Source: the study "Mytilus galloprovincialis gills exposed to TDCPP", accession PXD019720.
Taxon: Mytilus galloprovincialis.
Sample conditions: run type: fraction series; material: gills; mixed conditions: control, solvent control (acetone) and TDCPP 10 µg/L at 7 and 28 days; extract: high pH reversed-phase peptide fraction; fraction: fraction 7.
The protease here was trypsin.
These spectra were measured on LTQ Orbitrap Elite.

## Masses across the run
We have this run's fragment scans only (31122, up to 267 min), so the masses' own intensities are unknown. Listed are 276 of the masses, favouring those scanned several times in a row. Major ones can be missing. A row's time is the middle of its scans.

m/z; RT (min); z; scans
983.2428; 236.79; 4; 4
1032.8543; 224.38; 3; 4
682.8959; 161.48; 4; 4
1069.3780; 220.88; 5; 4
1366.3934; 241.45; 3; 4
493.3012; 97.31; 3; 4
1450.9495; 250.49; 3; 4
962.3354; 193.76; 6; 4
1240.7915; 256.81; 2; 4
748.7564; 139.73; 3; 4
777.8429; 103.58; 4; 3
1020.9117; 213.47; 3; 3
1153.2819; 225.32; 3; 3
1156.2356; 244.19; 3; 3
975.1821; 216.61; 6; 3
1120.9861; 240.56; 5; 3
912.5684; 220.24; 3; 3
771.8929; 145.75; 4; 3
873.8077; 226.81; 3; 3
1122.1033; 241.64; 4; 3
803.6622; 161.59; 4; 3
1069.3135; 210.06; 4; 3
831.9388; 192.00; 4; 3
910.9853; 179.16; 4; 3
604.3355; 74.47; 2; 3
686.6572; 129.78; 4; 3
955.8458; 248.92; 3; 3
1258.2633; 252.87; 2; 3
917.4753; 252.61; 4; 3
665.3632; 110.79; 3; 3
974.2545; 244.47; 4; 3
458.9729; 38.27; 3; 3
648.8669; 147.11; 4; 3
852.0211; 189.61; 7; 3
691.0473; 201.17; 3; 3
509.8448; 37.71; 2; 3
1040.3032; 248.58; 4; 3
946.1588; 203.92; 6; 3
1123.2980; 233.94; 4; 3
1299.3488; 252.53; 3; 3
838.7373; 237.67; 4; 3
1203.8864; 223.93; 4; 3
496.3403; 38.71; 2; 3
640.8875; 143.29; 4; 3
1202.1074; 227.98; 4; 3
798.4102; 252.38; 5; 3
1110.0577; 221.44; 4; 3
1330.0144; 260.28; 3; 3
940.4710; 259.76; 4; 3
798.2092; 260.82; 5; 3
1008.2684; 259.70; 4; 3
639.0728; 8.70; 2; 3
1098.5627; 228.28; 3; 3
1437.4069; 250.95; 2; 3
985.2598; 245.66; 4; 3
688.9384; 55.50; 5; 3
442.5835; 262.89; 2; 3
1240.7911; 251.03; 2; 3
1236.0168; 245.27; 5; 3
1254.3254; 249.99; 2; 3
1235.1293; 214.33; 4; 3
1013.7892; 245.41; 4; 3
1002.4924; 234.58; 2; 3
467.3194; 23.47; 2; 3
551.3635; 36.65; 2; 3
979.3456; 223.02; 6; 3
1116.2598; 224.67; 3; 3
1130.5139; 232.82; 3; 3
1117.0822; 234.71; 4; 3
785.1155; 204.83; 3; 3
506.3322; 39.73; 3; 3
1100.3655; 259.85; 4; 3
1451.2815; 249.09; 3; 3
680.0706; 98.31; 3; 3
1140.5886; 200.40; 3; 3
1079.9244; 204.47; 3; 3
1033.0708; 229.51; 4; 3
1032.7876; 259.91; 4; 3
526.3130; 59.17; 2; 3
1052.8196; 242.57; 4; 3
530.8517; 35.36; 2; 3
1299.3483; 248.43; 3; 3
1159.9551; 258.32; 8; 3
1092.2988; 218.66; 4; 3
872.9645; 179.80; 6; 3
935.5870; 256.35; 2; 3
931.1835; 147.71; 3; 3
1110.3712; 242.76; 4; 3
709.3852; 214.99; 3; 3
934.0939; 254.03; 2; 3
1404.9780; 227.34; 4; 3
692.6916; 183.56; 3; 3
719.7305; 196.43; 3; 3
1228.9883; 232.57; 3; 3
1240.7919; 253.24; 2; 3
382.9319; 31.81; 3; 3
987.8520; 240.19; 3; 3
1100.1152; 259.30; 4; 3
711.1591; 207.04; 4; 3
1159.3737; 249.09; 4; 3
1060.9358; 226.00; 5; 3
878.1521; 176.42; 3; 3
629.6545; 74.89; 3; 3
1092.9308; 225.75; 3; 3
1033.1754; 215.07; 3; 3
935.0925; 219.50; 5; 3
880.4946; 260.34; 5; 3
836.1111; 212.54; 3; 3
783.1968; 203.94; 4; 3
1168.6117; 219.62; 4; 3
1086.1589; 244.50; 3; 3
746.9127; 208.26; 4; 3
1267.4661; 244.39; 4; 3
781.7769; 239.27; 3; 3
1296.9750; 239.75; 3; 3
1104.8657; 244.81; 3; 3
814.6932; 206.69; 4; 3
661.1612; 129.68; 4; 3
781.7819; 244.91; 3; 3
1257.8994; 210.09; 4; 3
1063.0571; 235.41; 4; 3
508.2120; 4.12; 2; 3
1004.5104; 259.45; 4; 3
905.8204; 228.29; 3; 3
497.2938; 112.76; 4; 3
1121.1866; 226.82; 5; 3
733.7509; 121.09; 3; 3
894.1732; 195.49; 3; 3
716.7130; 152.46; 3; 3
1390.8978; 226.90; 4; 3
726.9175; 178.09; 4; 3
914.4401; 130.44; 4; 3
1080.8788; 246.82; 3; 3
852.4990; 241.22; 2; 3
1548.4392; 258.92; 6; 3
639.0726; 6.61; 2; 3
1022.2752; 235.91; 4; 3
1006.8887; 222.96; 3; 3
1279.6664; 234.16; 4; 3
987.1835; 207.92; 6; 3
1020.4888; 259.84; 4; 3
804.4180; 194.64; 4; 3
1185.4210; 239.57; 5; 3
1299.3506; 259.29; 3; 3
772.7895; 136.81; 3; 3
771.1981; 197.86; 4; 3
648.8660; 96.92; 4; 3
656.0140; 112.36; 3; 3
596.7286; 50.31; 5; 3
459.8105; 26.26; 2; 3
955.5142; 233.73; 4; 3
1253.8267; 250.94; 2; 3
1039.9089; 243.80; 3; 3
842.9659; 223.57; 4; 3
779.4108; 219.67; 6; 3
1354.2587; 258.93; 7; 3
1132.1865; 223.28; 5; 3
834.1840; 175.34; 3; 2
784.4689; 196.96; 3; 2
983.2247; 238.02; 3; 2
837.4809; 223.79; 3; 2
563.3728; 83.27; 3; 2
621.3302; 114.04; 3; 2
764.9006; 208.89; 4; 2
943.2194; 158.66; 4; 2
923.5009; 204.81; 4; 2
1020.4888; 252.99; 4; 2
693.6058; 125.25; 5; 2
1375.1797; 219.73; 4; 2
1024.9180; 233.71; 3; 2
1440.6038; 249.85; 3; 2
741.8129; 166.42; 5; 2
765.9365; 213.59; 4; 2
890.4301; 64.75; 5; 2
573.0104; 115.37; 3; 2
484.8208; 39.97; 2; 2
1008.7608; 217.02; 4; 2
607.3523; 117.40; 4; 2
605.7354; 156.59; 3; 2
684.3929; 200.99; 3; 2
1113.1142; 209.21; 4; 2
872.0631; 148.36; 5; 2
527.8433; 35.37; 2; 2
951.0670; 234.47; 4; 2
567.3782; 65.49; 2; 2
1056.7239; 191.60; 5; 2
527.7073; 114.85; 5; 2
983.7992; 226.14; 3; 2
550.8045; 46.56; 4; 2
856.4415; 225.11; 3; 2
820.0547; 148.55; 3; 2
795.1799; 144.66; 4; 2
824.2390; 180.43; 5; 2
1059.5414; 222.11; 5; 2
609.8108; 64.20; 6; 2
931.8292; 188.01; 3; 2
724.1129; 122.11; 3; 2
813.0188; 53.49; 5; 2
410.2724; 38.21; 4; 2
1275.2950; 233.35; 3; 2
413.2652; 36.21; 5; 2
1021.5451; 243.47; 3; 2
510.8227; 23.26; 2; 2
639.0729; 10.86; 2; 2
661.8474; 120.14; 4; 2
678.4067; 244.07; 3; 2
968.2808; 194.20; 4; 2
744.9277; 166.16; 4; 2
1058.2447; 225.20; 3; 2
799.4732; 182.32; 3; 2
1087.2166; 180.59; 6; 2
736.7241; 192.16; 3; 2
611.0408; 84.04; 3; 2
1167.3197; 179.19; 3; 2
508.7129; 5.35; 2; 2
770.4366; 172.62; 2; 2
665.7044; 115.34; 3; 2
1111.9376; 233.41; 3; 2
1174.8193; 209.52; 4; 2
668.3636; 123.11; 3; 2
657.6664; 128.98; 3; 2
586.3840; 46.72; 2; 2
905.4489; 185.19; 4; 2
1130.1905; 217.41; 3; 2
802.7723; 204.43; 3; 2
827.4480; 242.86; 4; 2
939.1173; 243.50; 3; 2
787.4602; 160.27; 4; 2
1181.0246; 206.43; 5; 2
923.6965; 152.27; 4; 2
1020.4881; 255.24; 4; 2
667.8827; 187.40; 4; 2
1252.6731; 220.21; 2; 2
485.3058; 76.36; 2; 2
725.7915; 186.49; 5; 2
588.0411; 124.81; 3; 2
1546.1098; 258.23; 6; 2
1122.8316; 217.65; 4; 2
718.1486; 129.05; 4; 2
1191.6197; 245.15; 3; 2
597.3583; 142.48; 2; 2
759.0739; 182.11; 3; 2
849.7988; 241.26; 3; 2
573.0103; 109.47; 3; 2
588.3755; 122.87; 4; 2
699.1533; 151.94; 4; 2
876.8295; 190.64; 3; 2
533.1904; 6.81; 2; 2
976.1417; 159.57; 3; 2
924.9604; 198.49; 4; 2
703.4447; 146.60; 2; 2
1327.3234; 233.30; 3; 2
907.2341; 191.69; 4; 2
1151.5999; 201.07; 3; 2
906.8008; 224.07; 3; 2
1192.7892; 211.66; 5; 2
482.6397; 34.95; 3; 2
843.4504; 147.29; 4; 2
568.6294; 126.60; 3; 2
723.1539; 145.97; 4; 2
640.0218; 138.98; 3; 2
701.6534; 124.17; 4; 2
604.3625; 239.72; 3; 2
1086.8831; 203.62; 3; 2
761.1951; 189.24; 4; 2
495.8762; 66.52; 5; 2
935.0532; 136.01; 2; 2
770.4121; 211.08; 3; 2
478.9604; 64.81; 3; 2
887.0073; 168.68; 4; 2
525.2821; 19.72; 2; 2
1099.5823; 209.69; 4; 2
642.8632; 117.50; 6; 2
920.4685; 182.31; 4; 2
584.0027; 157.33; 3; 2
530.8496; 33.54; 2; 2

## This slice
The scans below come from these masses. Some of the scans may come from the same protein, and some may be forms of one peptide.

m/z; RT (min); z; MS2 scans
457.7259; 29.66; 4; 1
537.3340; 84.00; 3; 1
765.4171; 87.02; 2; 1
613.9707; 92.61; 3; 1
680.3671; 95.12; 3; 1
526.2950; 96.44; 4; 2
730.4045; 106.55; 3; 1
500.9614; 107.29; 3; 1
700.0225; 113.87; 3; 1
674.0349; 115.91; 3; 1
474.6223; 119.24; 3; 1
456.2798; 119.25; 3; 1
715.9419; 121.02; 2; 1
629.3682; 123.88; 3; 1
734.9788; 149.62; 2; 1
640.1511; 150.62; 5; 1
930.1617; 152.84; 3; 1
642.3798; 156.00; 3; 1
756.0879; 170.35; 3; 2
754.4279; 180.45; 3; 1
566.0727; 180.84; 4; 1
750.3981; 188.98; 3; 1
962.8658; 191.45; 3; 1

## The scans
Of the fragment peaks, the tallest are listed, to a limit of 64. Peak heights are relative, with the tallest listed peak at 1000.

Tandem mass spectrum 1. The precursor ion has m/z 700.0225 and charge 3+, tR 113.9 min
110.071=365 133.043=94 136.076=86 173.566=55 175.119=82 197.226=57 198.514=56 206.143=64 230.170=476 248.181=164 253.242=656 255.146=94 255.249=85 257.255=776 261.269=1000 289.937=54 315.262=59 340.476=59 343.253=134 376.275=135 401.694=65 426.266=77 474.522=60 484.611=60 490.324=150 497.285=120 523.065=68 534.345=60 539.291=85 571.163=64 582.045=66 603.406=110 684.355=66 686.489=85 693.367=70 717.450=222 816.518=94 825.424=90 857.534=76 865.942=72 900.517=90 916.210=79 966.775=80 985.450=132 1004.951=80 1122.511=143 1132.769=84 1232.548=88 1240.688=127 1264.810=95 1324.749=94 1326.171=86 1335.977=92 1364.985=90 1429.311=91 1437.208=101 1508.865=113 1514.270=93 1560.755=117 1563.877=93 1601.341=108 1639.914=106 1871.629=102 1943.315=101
Peak labels:
  110.071 imm. H
  133.043 imm. C(cam)
  175.119 y1
  230.170 tag ion
  255.146 y2-NH3
  315.262 a1
  343.253 b1
  490.324 b2
  497.285 y4
  603.406 b3
  693.367 y6-NH3
  717.450 b4
  816.518 b5
  825.424 y7
  985.450 y8
  1122.511 y9
Rank 1: [+229.1629]-IFINVC[+57.0215]HC[+57.0215]DNVPQPR
Probability: 99%

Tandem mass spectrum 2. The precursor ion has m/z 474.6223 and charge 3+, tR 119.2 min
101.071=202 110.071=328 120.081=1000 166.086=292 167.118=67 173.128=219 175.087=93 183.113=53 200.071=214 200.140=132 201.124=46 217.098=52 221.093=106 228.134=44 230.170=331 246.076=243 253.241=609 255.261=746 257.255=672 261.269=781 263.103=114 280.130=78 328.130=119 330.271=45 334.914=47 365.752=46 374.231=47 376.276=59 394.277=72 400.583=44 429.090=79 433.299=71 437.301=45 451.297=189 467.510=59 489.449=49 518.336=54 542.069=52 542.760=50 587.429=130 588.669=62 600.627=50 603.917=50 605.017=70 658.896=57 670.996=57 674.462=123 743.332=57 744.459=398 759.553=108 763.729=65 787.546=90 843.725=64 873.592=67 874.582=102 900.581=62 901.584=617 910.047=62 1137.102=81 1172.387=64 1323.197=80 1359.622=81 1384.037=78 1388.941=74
Peak labels:
  101.071 imm. Q
  120.081 imm. F
  166.086 y1
  230.170 tag ion
  263.103 y2-NH3
  280.130 y2
  394.277 b3++
  451.297 b4++
  587.429 b1
  674.462 b2
  759.553 a3
  787.546 b3
  873.592 a4
  901.584 b4
Rank 1: [+229.1629]-K[+229.1629]SINIQNF
Probability: 99%

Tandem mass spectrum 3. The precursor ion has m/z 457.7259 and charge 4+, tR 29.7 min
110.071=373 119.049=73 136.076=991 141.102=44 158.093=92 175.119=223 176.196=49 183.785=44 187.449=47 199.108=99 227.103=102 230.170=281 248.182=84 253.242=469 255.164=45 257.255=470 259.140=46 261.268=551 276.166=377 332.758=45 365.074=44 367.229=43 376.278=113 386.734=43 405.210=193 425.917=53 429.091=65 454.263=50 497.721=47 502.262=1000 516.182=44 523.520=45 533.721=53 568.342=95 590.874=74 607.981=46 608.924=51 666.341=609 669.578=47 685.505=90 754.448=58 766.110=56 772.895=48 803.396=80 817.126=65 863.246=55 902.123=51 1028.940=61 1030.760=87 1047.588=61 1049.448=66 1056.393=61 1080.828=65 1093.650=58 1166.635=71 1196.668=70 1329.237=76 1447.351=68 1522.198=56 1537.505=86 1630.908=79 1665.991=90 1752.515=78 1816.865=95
Peak labels:
  110.071 imm. H
  136.076 imm. Y
  158.093 y1-NH3
  175.119 y1
  199.108 int PE-CO
  227.103 int PE
  230.170 tag ion
  259.140 y2-NH3
  276.166 y2
  367.229 b1
  405.210 y3
  454.263 b2
  502.262 y4
  666.341 b4
  803.396 b5
Rank 1: [+229.1629]-HSPDHSVSSYPETR
Probability: 99%

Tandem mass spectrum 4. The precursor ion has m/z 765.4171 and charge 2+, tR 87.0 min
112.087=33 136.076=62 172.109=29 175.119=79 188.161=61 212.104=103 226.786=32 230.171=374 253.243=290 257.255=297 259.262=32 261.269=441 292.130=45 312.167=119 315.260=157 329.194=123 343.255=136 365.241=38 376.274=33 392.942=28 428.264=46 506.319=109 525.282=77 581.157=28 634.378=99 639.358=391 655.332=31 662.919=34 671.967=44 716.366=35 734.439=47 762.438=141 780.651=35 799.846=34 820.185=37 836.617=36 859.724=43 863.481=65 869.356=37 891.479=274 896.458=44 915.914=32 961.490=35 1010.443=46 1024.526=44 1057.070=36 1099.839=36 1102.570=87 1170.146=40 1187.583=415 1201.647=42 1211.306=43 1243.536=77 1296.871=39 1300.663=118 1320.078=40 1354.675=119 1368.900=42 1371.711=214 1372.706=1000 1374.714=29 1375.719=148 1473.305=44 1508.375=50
Peak labels:
  112.087 imm. R-NH3
  136.076 imm. Y
  175.119 y1
  230.171 tag ion
  312.167 y3-NH3
  315.260 a1
  329.194 y3
  343.255 b1
  428.264 y4
  506.319 b2
  525.282 y5-NH3
  634.378 b3
  639.358 y6
  734.439 a4
  762.438 b4
  863.481 a5
  891.479 b5
  896.458 y8
  1024.526 y9
  1102.570 b7
  1187.583 y10
  1201.647 b8
Rank 1: [+229.1629]-IYQQEPNVPGR
Probability: 99%

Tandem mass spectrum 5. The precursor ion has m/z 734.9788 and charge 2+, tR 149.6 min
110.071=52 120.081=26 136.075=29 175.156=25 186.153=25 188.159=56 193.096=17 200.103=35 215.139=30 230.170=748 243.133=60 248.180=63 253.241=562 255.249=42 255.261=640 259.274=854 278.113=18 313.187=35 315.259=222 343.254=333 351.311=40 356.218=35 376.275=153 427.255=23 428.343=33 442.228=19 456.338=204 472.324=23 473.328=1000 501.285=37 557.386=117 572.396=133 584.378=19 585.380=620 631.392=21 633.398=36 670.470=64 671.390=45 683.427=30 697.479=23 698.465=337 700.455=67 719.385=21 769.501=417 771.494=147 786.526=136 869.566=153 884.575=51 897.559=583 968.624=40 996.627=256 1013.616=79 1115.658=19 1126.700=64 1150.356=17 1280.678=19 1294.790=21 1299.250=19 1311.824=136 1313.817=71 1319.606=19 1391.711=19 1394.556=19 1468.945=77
Peak labels:
  200.103 int AQ
  215.139 int LE-CO
  230.170 tag ion
  243.133 int LE
  313.187 int IAQ
  315.259 a1
  343.254 b1
  356.218 int LEI
  376.275 y1
  427.255 int LEIA
  428.343 a2
  442.228 int EIAQ
  456.338 b2
  473.328 y2
  557.386 a3
  572.396 y3
  585.380 b3
  670.470 a4
  683.427 y4-NH3
  698.465 b4
  700.455 y4
  769.501 b5
  771.494 y5
  869.566 a6
  884.575 y6
  897.559 b6
  996.627 b7
  1013.616 y7
  1126.700 y8
  1468.945 parent
Rank 1: [+229.1629]-LLEIAQVPK[+229.1629]
Probability: 99%

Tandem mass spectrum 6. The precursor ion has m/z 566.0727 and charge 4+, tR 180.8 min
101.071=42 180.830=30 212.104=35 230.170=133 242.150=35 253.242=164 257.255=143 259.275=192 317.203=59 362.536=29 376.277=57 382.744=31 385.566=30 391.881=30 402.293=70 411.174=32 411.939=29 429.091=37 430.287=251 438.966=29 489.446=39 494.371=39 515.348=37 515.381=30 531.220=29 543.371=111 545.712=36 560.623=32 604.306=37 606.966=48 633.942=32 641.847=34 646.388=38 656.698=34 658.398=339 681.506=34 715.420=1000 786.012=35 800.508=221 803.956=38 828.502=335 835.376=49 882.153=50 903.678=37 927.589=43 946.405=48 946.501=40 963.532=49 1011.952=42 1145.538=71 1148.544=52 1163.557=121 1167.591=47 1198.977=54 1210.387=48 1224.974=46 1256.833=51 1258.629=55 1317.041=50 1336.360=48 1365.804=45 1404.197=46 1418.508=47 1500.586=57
Peak labels:
  101.071 imm. Q
  230.170 tag ion
  242.150 int LQ
  317.203 b1
  376.277 y1
  402.293 a2
  430.287 b2
  515.348 y2-NH3
  515.381 a3
  543.371 b3
  646.388 y3-NH3
  658.398 b4
  715.420 b5
  800.508 a6
  828.502 b6
  946.501 y6-NH3
  963.532 y6
Rank 1: [+229.1629]-SLIDGILQQTANDMRK[+229.1629]
Probability: 99%

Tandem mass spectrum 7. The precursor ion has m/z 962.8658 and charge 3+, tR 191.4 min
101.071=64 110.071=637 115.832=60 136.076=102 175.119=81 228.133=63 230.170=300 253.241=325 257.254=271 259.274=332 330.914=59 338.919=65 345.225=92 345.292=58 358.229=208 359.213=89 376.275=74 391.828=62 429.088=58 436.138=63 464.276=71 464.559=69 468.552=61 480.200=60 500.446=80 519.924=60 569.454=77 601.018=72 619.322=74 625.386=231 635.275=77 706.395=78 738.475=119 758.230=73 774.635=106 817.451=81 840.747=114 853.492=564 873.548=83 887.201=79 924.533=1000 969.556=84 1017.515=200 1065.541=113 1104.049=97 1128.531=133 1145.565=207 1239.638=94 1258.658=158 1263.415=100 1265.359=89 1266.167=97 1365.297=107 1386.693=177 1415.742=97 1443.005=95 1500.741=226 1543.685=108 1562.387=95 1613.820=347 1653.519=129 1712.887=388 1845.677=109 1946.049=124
Peak labels:
  101.071 imm. Q
  110.071 imm. H
  175.119 y1
  228.133 int LN
  230.170 tag ion
  345.225 y3
  358.229 b1
  625.386 b4
  738.475 b5
  853.492 b6
  924.533 b7
  1017.515 y9
  1128.531 y10-NH3
  1145.565 y10
  1258.658 y11
  1386.693 y12
  1500.741 y13
  1613.820 y14
  1712.887 y15
  1946.049 y17-NH3
Rank 1: [+229.1629]-QPGLIDAHLVLNQLQC[+57.0215]NGVLEGIR
Probability: 99%

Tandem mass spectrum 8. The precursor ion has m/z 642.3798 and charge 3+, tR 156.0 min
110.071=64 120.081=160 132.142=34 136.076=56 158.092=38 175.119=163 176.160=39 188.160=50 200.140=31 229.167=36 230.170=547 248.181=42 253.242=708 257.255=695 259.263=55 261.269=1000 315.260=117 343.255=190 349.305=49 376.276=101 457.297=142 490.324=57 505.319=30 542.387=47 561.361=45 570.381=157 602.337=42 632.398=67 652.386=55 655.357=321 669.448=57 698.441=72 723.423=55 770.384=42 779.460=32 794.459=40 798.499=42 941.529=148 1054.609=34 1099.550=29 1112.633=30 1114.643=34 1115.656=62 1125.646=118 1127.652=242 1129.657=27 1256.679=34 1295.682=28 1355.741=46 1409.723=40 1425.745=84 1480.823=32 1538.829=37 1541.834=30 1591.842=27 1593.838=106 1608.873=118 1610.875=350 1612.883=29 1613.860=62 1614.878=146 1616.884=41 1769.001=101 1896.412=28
Peak labels:
  120.081 imm. F
  136.076 imm. Y
  158.092 y1-NH3
  175.119 y1
  230.170 tag ion
  315.260 a1
  343.255 b1
  457.297 b2
  542.387 a3
  570.381 b3
  602.337 int EK[+229.1629]D
  655.357 y5
  669.448 b4
  770.384 y6
  798.499 b5
  1127.652 y7
  1256.679 y8
  1355.741 y9
Rank 1: [+229.1629]-LNLVEK[+229.1629]DYFGLR
Probability: 99%

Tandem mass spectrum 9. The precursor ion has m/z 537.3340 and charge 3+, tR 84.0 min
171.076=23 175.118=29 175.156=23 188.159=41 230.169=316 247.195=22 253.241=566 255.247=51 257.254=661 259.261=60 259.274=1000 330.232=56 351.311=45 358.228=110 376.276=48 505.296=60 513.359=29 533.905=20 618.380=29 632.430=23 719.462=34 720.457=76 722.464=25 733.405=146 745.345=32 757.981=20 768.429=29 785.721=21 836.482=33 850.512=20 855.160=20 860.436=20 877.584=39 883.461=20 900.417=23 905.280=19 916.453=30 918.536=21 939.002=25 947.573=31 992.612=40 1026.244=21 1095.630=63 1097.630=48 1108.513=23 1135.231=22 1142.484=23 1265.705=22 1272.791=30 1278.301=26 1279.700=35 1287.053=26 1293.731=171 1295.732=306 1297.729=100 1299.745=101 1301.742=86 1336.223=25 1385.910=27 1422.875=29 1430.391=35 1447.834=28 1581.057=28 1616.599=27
Peak labels:
  230.169 tag ion
  330.232 a1
  358.228 b1
  376.276 y1
  505.296 b2
  618.380 b3
  733.405 b4
  860.436 b6-NH3
  877.584 y4
  992.612 y5
Rank 1: [+229.1629]-QFLDSGK[+229.1629]K[+229.1629]
Probability: 90%

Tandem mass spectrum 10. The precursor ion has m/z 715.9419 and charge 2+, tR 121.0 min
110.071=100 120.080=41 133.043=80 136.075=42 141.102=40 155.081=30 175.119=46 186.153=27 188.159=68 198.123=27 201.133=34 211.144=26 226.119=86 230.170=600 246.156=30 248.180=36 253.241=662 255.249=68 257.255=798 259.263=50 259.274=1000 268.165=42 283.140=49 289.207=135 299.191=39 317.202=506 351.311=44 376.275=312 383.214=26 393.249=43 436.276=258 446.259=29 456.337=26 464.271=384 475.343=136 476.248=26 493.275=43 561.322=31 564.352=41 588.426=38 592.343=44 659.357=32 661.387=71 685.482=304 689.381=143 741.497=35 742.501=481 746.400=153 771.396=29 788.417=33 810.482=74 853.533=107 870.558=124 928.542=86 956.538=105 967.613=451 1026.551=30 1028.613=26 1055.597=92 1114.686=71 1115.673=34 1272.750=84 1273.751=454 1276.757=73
Peak labels:
  120.080 imm. F
  155.081 int GP
  198.123 int PQ-CO
  211.144 int PL
  226.119 int PQ
  230.170 tag ion
  268.165 int GPL
  283.140 int PQG
  289.207 a1
  317.202 b1
  376.275 y1
  436.276 a2
  446.259 b2-H2O
  464.271 b2
  475.343 y2
  493.275 int PQGPL
  561.322 b3
  588.426 y3
  592.343 int PQGPLV
  661.387 a4
  685.482 y4
  689.381 b4
  742.501 y5
  746.400 b5
  853.533 y6-NH3
  870.558 y6
  928.542 a7
  956.538 b7
  967.613 y7
  1055.597 b8
  1114.686 y8
Rank 1: [+229.1629]-SFPQGPLVK[+229.1629]
Probability: 99%

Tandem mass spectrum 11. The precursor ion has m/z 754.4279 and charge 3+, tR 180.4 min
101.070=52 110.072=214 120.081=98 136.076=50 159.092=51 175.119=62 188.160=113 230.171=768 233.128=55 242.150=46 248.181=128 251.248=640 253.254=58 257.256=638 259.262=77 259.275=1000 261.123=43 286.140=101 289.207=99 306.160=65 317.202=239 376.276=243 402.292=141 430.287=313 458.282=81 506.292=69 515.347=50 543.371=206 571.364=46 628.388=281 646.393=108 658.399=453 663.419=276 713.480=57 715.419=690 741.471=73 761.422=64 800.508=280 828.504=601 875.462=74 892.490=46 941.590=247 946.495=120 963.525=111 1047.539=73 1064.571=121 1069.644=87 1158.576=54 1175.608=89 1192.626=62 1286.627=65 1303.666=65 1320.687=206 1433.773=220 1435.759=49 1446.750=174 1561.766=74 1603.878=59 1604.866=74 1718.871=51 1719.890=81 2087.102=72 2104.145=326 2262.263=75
The same neutral mass as scan 6, in a different charge state and at about the same time. Shared peaks include that scan's b1, b2, b3, b4, b5, b6, y1 and y6.
Peak labels:
  101.070 imm. Q
  230.171 tag ion
  242.150 int LQ
  286.140 int IDG
  289.207 a1
  317.202 b1
  376.276 y1
  402.292 a2
  430.287 b2
  515.347 y2-NH3
  543.371 b3
  646.393 y3-NH3
  658.399 b4
  663.419 y3
  715.419 b5
  761.422 y4-NH3
  800.508 a6
  828.504 b6
  875.462 y5-NH3
  892.490 y5
  941.590 b7
  946.495 y6-NH3
  963.525 y6
  1047.539 y7-NH3
  1064.571 y7
  1069.644 b8
  1175.608 y8-NH3
  1192.626 y8
  1303.666 y9-NH3
  1320.687 y9
  1433.773 y10
  1603.878 y12
Rank 1: [+229.1629]-SLIDGILQQTANDMRK[+229.1629]
Probability: 99%

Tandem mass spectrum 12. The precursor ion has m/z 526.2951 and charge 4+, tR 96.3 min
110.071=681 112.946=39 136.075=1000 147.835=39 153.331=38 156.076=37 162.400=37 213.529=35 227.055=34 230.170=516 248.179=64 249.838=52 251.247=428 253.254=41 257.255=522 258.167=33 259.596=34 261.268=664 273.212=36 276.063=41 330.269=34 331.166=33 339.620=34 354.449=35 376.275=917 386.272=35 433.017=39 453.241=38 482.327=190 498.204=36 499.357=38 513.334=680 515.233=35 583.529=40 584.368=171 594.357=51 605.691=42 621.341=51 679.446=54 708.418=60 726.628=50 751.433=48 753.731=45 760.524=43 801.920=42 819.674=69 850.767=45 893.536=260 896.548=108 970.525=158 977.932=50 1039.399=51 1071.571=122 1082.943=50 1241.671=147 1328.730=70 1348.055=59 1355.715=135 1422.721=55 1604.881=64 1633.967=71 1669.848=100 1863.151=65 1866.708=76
Peak labels:
  110.071 imm. H
  136.075 imm. Y
  230.170 tag ion
  276.063 int C[+57.0215]D
  376.275 y1
  386.272 b1
  482.327 b2-NH3
  499.357 b2
  513.334 y2
  584.368 y3
  621.341 b9++
  970.525 b6
  1071.571 b7
  1241.671 b9
  1355.715 b10
Rank 1: [+229.1629]-RIPVC[+57.0215]DTLGNYAHK[+229.1629]
Probability: 99%

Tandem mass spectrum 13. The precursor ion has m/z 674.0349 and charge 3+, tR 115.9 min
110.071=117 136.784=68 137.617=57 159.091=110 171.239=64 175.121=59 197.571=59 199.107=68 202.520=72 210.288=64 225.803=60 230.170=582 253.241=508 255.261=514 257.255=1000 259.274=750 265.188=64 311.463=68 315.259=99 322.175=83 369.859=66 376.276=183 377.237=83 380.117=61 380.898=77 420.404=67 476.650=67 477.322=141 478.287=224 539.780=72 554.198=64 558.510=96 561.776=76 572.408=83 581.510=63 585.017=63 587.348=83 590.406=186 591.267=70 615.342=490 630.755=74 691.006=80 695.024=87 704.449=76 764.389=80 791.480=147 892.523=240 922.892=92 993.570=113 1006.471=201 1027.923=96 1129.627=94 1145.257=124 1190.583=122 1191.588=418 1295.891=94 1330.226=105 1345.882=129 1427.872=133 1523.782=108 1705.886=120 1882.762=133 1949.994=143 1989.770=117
Peak labels:
  110.071 imm. H
  159.091 imm. W
  230.170 tag ion
  376.276 y1
  377.237 b1
  477.322 y2
  478.287 b2
  587.348 a3
  590.406 y3
  615.342 b3
  704.449 y4
  791.480 y5
  892.523 y6
  993.570 y7
Rank 1: [+229.1629]-FTHPEWTTSNLTK[+229.1629]
Probability: 99%

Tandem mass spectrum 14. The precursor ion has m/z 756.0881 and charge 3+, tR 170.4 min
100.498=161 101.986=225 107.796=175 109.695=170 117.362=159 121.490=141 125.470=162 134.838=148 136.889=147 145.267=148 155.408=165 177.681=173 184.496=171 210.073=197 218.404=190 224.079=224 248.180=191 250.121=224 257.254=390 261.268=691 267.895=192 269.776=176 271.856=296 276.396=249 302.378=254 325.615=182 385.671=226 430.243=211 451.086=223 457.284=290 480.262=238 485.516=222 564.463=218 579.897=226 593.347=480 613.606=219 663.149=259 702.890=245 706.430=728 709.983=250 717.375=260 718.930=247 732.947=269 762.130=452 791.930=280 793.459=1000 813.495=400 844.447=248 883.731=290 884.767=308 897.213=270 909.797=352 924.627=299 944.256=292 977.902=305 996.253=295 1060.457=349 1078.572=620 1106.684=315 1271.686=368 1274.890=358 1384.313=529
Peak labels:
  480.262 b2
  593.347 b3
  706.430 b4
  793.459 b5
  1078.572 y8
Rank 1: [+229.1629]-YSILSPNAIPQGFTDGK[+229.1629]
Probability: 90%

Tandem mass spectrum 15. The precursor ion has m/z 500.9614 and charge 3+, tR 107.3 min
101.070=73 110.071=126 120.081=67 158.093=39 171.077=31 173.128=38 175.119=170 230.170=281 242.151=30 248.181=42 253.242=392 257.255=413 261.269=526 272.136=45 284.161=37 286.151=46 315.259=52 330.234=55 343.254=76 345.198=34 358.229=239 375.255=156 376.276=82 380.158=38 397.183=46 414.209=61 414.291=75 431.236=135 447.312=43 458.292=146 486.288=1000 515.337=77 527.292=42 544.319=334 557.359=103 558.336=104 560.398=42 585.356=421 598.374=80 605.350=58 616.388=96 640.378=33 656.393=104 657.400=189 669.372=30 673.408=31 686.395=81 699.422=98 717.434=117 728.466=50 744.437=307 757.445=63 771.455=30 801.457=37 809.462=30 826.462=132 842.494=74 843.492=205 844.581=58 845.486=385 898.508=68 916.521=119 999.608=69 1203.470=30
Peak labels:
  101.070 imm. Q
  158.093 y1-NH3
  175.119 y1
  230.170 tag ion
  242.151 int LQ
  286.151 y2-NH3
  330.234 a2
  358.229 b2
  414.209 y3-NH3
  431.236 y3
  458.292 a3
  486.288 b3
  527.292 y4-NH3
  544.319 y4
  557.359 a4
  585.356 b4
  640.378 y5-NH3
  656.393 b5
  657.400 y5
  744.437 y6
  757.445 b6
  826.462 b7-H2O
  845.486 y7
  898.508 y8-H2O
  916.521 y8
Rank 1: [+229.1629]-GAQVATSLLQQR
Probability: 99%
Another precursor seems to contribute: [+229.1629]-IATTTVQIGVNR [z=3] - b2 414.291, b3 515.337, y5 558.336, b4 616.388, y6 686.395, b5 717.434

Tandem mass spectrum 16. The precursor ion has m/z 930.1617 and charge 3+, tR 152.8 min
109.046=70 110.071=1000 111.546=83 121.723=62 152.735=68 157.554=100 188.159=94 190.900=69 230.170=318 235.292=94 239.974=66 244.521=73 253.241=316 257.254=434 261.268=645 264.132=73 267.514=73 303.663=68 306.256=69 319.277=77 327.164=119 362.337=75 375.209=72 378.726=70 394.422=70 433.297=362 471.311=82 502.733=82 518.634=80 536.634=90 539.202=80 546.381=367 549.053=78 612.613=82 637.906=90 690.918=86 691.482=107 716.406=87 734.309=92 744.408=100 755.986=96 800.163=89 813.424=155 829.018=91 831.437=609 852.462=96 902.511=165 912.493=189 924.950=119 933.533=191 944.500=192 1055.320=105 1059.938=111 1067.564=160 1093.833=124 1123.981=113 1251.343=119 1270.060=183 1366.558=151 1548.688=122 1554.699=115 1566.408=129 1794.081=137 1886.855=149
Peak labels:
  110.071 imm. H
  230.170 tag ion
  433.297 y2
  471.311 b2
  546.381 y3
  716.406 a5
  744.408 b5
  813.424 b6-H2O
  831.437 b6
  852.462 y13-H2O++
  912.493 b7-H2O
  933.533 y6
  1067.564 b8
Rank 1: [+229.1629]-QIGESSVHITEMNSLNC[+57.0215]IIGK[+229.1629]
Probability: 90%

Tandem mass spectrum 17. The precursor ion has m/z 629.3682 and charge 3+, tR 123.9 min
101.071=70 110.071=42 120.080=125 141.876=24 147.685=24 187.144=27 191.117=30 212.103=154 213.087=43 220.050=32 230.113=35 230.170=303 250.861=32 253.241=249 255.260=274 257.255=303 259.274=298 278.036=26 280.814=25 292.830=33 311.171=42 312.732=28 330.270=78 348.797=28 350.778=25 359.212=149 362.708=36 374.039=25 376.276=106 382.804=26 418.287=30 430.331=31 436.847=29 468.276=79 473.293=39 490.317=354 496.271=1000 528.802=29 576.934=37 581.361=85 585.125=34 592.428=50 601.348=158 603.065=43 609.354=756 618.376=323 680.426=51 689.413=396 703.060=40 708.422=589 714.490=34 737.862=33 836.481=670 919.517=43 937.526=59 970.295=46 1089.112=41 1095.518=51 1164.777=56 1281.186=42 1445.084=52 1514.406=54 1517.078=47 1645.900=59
Peak labels:
  101.071 imm. Q
  110.071 imm. H
  120.080 imm. F
  212.103 int QT-H2O
  230.113 int QT
  230.170 tag ion
  359.212 b1
  376.276 y1
  468.276 a2
  473.293 y2-NH3
  490.317 y2
  496.271 b2
  581.361 a3
  601.348 y3-NH3
  609.354 b3
  618.376 y3
  680.426 a4
  689.413 y4
  708.422 b4
  836.481 b5
  919.517 b6-H2O
  937.526 b6
Rank 1: [+229.1629]-EHLVQTLFAQNK[+229.1629]
Probability: 99%

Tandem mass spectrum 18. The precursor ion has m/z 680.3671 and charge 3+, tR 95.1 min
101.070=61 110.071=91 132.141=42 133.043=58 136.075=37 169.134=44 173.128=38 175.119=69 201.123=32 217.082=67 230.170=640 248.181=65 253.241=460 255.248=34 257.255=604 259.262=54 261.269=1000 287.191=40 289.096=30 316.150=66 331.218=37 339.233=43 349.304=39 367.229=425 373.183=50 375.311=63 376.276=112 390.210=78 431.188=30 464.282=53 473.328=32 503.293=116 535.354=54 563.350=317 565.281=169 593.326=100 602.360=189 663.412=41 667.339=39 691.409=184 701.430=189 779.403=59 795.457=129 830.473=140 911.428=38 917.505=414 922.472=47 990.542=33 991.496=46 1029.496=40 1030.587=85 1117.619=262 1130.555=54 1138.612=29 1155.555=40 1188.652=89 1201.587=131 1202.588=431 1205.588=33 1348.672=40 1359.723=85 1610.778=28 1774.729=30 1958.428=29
Peak labels:
  101.070 imm. Q
  110.071 imm. H
  133.043 imm. C(cam)
  175.119 y1
  230.170 tag ion
  316.150 int SEV
  339.233 a1
  367.229 b1
  373.183 y3-NH3
  390.210 y3
  464.282 b2
  503.293 y4
  535.354 a3
  563.350 b3
  602.360 y5
  663.412 a4
  691.409 b4
  701.430 y6
  779.403 y14-H2O++
  830.473 y7
  917.505 y8
  922.472 b6
  991.496 b7-H2O
  1030.587 y9
  1117.619 y10
  1188.652 y11
Rank 1: [+229.1629]-HPVQC[+57.0215]ASLSEVVISQR
Probability: 99%

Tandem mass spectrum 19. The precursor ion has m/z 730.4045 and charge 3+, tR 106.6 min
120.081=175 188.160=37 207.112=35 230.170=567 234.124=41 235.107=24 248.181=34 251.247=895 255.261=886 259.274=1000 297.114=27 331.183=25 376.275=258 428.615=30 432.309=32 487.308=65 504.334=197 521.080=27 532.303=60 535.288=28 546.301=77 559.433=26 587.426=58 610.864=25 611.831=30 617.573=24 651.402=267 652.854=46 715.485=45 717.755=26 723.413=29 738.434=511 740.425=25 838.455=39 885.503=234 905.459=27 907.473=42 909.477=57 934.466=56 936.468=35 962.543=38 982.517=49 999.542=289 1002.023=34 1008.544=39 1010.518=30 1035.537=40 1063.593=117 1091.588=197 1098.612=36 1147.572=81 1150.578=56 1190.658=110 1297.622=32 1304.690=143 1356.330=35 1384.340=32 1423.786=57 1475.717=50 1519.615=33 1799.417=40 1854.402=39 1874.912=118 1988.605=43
Peak labels:
  120.081 imm. F
  230.170 tag ion
  376.275 y1
  487.308 y2-NH3
  504.334 y2
  546.301 b5++
  559.433 a1
  587.426 b1
  651.402 y3
  652.854 b7++
  715.485 b2
  738.434 y4
  885.503 y5
  907.473 b11++
  962.543 b4
  982.517 y6-NH3
  999.542 y6
  1063.593 a5
  1091.588 b5
  1098.612 y7
  1190.658 b6
  1304.690 b7
Rank 1: [+229.1629]-K[+229.1629]QC[+57.0215]SEVNFSFQK[+229.1629]
Probability: 99%

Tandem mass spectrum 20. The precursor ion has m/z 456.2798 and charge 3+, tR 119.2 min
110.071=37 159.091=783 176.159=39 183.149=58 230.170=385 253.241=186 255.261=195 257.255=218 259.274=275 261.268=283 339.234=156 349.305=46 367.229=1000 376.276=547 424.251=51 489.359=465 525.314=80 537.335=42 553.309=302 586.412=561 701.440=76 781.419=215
Peak labels:
  110.071 imm. H
  159.091 imm. W
  230.170 tag ion
  339.234 a1
  367.229 b1
  376.276 y1
  489.359 y2
  525.314 a2
  553.309 b2
  586.412 y3
  701.440 y4
  781.419 b4
Rank 1: [+229.1629]-HWLDPLK[+229.1629]
Probability: 99%

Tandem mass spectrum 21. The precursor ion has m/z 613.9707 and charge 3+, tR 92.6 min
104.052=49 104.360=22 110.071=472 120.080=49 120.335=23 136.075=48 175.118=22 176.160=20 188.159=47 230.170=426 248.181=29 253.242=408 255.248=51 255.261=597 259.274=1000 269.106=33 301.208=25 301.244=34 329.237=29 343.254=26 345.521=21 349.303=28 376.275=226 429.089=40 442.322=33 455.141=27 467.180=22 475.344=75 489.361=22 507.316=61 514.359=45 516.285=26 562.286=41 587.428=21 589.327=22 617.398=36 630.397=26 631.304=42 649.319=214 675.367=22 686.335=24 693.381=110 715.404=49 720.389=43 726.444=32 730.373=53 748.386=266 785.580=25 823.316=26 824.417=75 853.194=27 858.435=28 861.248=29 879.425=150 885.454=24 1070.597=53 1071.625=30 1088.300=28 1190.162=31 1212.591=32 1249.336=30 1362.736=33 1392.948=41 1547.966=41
Peak labels:
  104.052 imm. M
  110.071 imm. H
  230.170 tag ion
  376.275 y1
  507.316 y2
  562.286 b3
  631.304 b4-H2O
  649.319 b4
  675.367 y4-H2O
  693.381 y4
  720.389 a5
  730.373 b5-H2O
  748.386 b5
  824.417 y5
  879.425 b6
Rank 1: [+229.1629]-C[+57.0215]TASVMHMGEMK[+229.1629]
Probability: 99%

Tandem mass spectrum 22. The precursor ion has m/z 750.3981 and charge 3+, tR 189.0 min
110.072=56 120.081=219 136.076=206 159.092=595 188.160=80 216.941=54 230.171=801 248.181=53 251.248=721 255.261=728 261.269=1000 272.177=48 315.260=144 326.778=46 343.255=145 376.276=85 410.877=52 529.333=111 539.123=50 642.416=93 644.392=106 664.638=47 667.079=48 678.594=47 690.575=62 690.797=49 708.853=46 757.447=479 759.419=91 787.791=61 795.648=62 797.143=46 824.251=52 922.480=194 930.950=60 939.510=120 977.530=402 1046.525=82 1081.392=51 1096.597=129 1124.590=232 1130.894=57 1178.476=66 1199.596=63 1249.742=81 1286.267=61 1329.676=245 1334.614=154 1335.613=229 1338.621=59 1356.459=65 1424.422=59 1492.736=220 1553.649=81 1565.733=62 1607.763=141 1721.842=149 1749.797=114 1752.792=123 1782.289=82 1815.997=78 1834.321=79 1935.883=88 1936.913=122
Peak labels:
  120.081 imm. F
  136.076 imm. Y
  159.092 imm. W
  230.171 tag ion
  315.260 a1
  343.255 b1
  376.276 y1
  529.333 b2
  642.416 b3
  644.392 y3-NH3
  757.447 b4
  759.419 y4-NH3
  922.480 y5-NH3
  939.510 y5
  977.530 b6
  1096.597 a7
  1124.590 b7
  1329.676 y8
  1492.736 y9
  1607.763 y10
Rank 1: [+229.1629]-LWLDYGFWYDREK[+229.1629]
Probability: 99%

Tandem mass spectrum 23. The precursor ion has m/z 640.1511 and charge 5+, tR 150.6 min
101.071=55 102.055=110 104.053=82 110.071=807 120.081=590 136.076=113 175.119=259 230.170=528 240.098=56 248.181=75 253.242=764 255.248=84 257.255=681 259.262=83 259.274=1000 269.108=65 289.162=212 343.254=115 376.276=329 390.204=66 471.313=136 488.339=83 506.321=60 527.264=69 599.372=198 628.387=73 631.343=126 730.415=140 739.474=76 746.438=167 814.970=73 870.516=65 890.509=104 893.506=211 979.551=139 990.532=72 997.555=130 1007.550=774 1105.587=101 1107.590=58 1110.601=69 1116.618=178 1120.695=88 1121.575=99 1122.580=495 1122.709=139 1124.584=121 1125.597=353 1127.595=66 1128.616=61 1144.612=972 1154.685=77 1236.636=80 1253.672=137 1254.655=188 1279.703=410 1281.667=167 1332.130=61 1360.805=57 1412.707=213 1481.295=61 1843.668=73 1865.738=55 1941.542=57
Peak labels:
  101.071 imm. Q
  102.055 imm. E
  104.053 imm. M
  110.071 imm. H
  120.081 imm. F
  136.076 imm. Y
  230.170 tag ion
  343.254 b1
  376.276 y1
  471.313 b2
  599.372 b3
  746.438 b4
  893.506 b5
  979.551 a6
  990.532 b6-NH3
  1007.550 b6
  1116.618 a7
  1144.612 b7
  1154.685 y5
  1253.672 a8
  1281.667 b8
  1412.707 b9
Rank 1: [+229.1629]-LQQFFNHHMFILEQEEYK[+229.1629]K[+229.1629]
Probability: 99%

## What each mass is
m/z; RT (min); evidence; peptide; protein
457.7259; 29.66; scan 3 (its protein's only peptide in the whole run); [+229.1629]-HSPDHSVSSYPETR; Doublecortin domain-containing protein (A0A8B6FSL6) (rests on one peptide)
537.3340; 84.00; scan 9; [+229.1629]-QFLDSGK[+229.1629]K[+229.1629]; UTP--glucose-1-phosphate uridylyltransferase (A0A8B6ET33)
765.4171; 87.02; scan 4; [+229.1629]-IYQQEPNVPGR; Thyroglobulin type-1 domain-containing protein (A0A8B6C4T2)
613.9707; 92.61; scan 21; [+229.1629]-C[+57.0215]TASVMHMGEMK[+229.1629]; MHC
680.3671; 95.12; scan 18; [+229.1629]-HPVQC[+57.0215]ASLSEVVISQR; Receptor ligand binding region domain-containing protein (A0A8B6HC44)
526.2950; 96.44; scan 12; [+229.1629]-RIPVC[+57.0215]DTLGNYAHK[+229.1629]; Thyroglobulin type-1 domain-containing protein (A0A8B6C4T2)
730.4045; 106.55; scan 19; [+229.1629]-K[+229.1629]QC[+57.0215]SEVNFSFQK[+229.1629]; Tektin (A0A8B6GPN2)
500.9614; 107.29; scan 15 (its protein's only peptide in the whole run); [+229.1629]-GAQVATSLLQQR; V-type H+-transporting ATPase subunit H (A0A8B6BNK0) (rests on one peptide)
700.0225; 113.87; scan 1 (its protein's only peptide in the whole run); [+229.1629]-IFINVC[+57.0215]HC[+57.0215]DNVPQPR; PIH1 domain-containing protein 1 (A0A8B6EIV6) (rests on one peptide)
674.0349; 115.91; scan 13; [+229.1629]-FTHPEWTTSNLTK[+229.1629]; Tektin (A0A8B6GPN2)
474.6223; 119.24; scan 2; [+229.1629]-K[+229.1629]SINIQNF; Tektin (A0A8B6GPN2)
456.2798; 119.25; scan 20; [+229.1629]-HWLDPLK[+229.1629]; FERM domain-containing protein (A0A8B6CA82)
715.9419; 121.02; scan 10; [+229.1629]-SFPQGPLVK[+229.1629]; UTP--glucose-1-phosphate uridylyltransferase (A0A8B6ET33)
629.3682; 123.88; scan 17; [+229.1629]-EHLVQTLFAQNK[+229.1629]; MHC
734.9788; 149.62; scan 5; [+229.1629]-LLEIAQVPK[+229.1629]; UTP--glucose-1-phosphate uridylyltransferase (A0A8B6ET33)
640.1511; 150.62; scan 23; [+229.1629]-LQQFFNHHMFILEQEEYK[+229.1629]K[+229.1629]; MHC
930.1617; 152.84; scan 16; [+229.1629]-QIGESSVHITEMNSLNC[+57.0215]IIGK[+229.1629]; Thyroglobulin type-1 domain-containing protein (A0A8B6C4T2)
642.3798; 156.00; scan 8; [+229.1629]-LNLVEK[+229.1629]DYFGLR; FERM domain-containing protein (A0A8B6CA82)
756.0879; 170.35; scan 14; [+229.1629]-YSILSPNAIPQGFTDGK[+229.1629]; MHC
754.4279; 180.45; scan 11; [+229.1629]-SLIDGILQQTANDMRK[+229.1629]; Tektin (A0A8B6GPN2)
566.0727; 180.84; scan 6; [+229.1629]-SLIDGILQQTANDMRK[+229.1629]; Tektin (A0A8B6GPN2)
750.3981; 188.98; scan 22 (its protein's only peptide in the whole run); [+229.1629]-LWLDYGFWYDREK[+229.1629]; Dynein heavy chain, axonemal (A0A8B6G7V9) (rests on one peptide)
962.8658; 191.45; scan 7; [+229.1629]-QPGLIDAHLVLNQLQC[+57.0215]NGVLEGIR; MHC

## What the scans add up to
- Scans 2, 6, 11, 13 and 19: 4 peptides of Tektin (MGAL_10B025588, A0A8B6GPN2). These scans cover residues 11-23, 240-266 and 395-402 of its 402 residues.
- Scans 4, 12 and 16: 3 peptides of Thyroglobulin type-1 domain-containing protein (MGAL_10B089008, A0A8B6C4T2). These scans cover residues 38-62 and 140-160 of its 288 residues.
- Scans 5, 9 and 10: 3 peptides of UTP--glucose-1-phosphate uridylyltransferase (MGAL_10B071031, A0A8B6ET33). These scans cover residues 250-257, 314-322 and 433-441 of its 518 residues.
- Scans 7, 14, 17, 21 and 23: 5 peptides of Myosin heavy chain (MHC, Q9U0S7). These scans cover residues 119-130, 252-270, 382-393, 445-468 and 487-503 of its 1705 residues.
- Scans 8 and 20: 2 peptides of FERM domain-containing protein (MGAL_10B020586, A0A8B6CA82). These scans cover residues 49-60 and 69-75 of its 650 residues.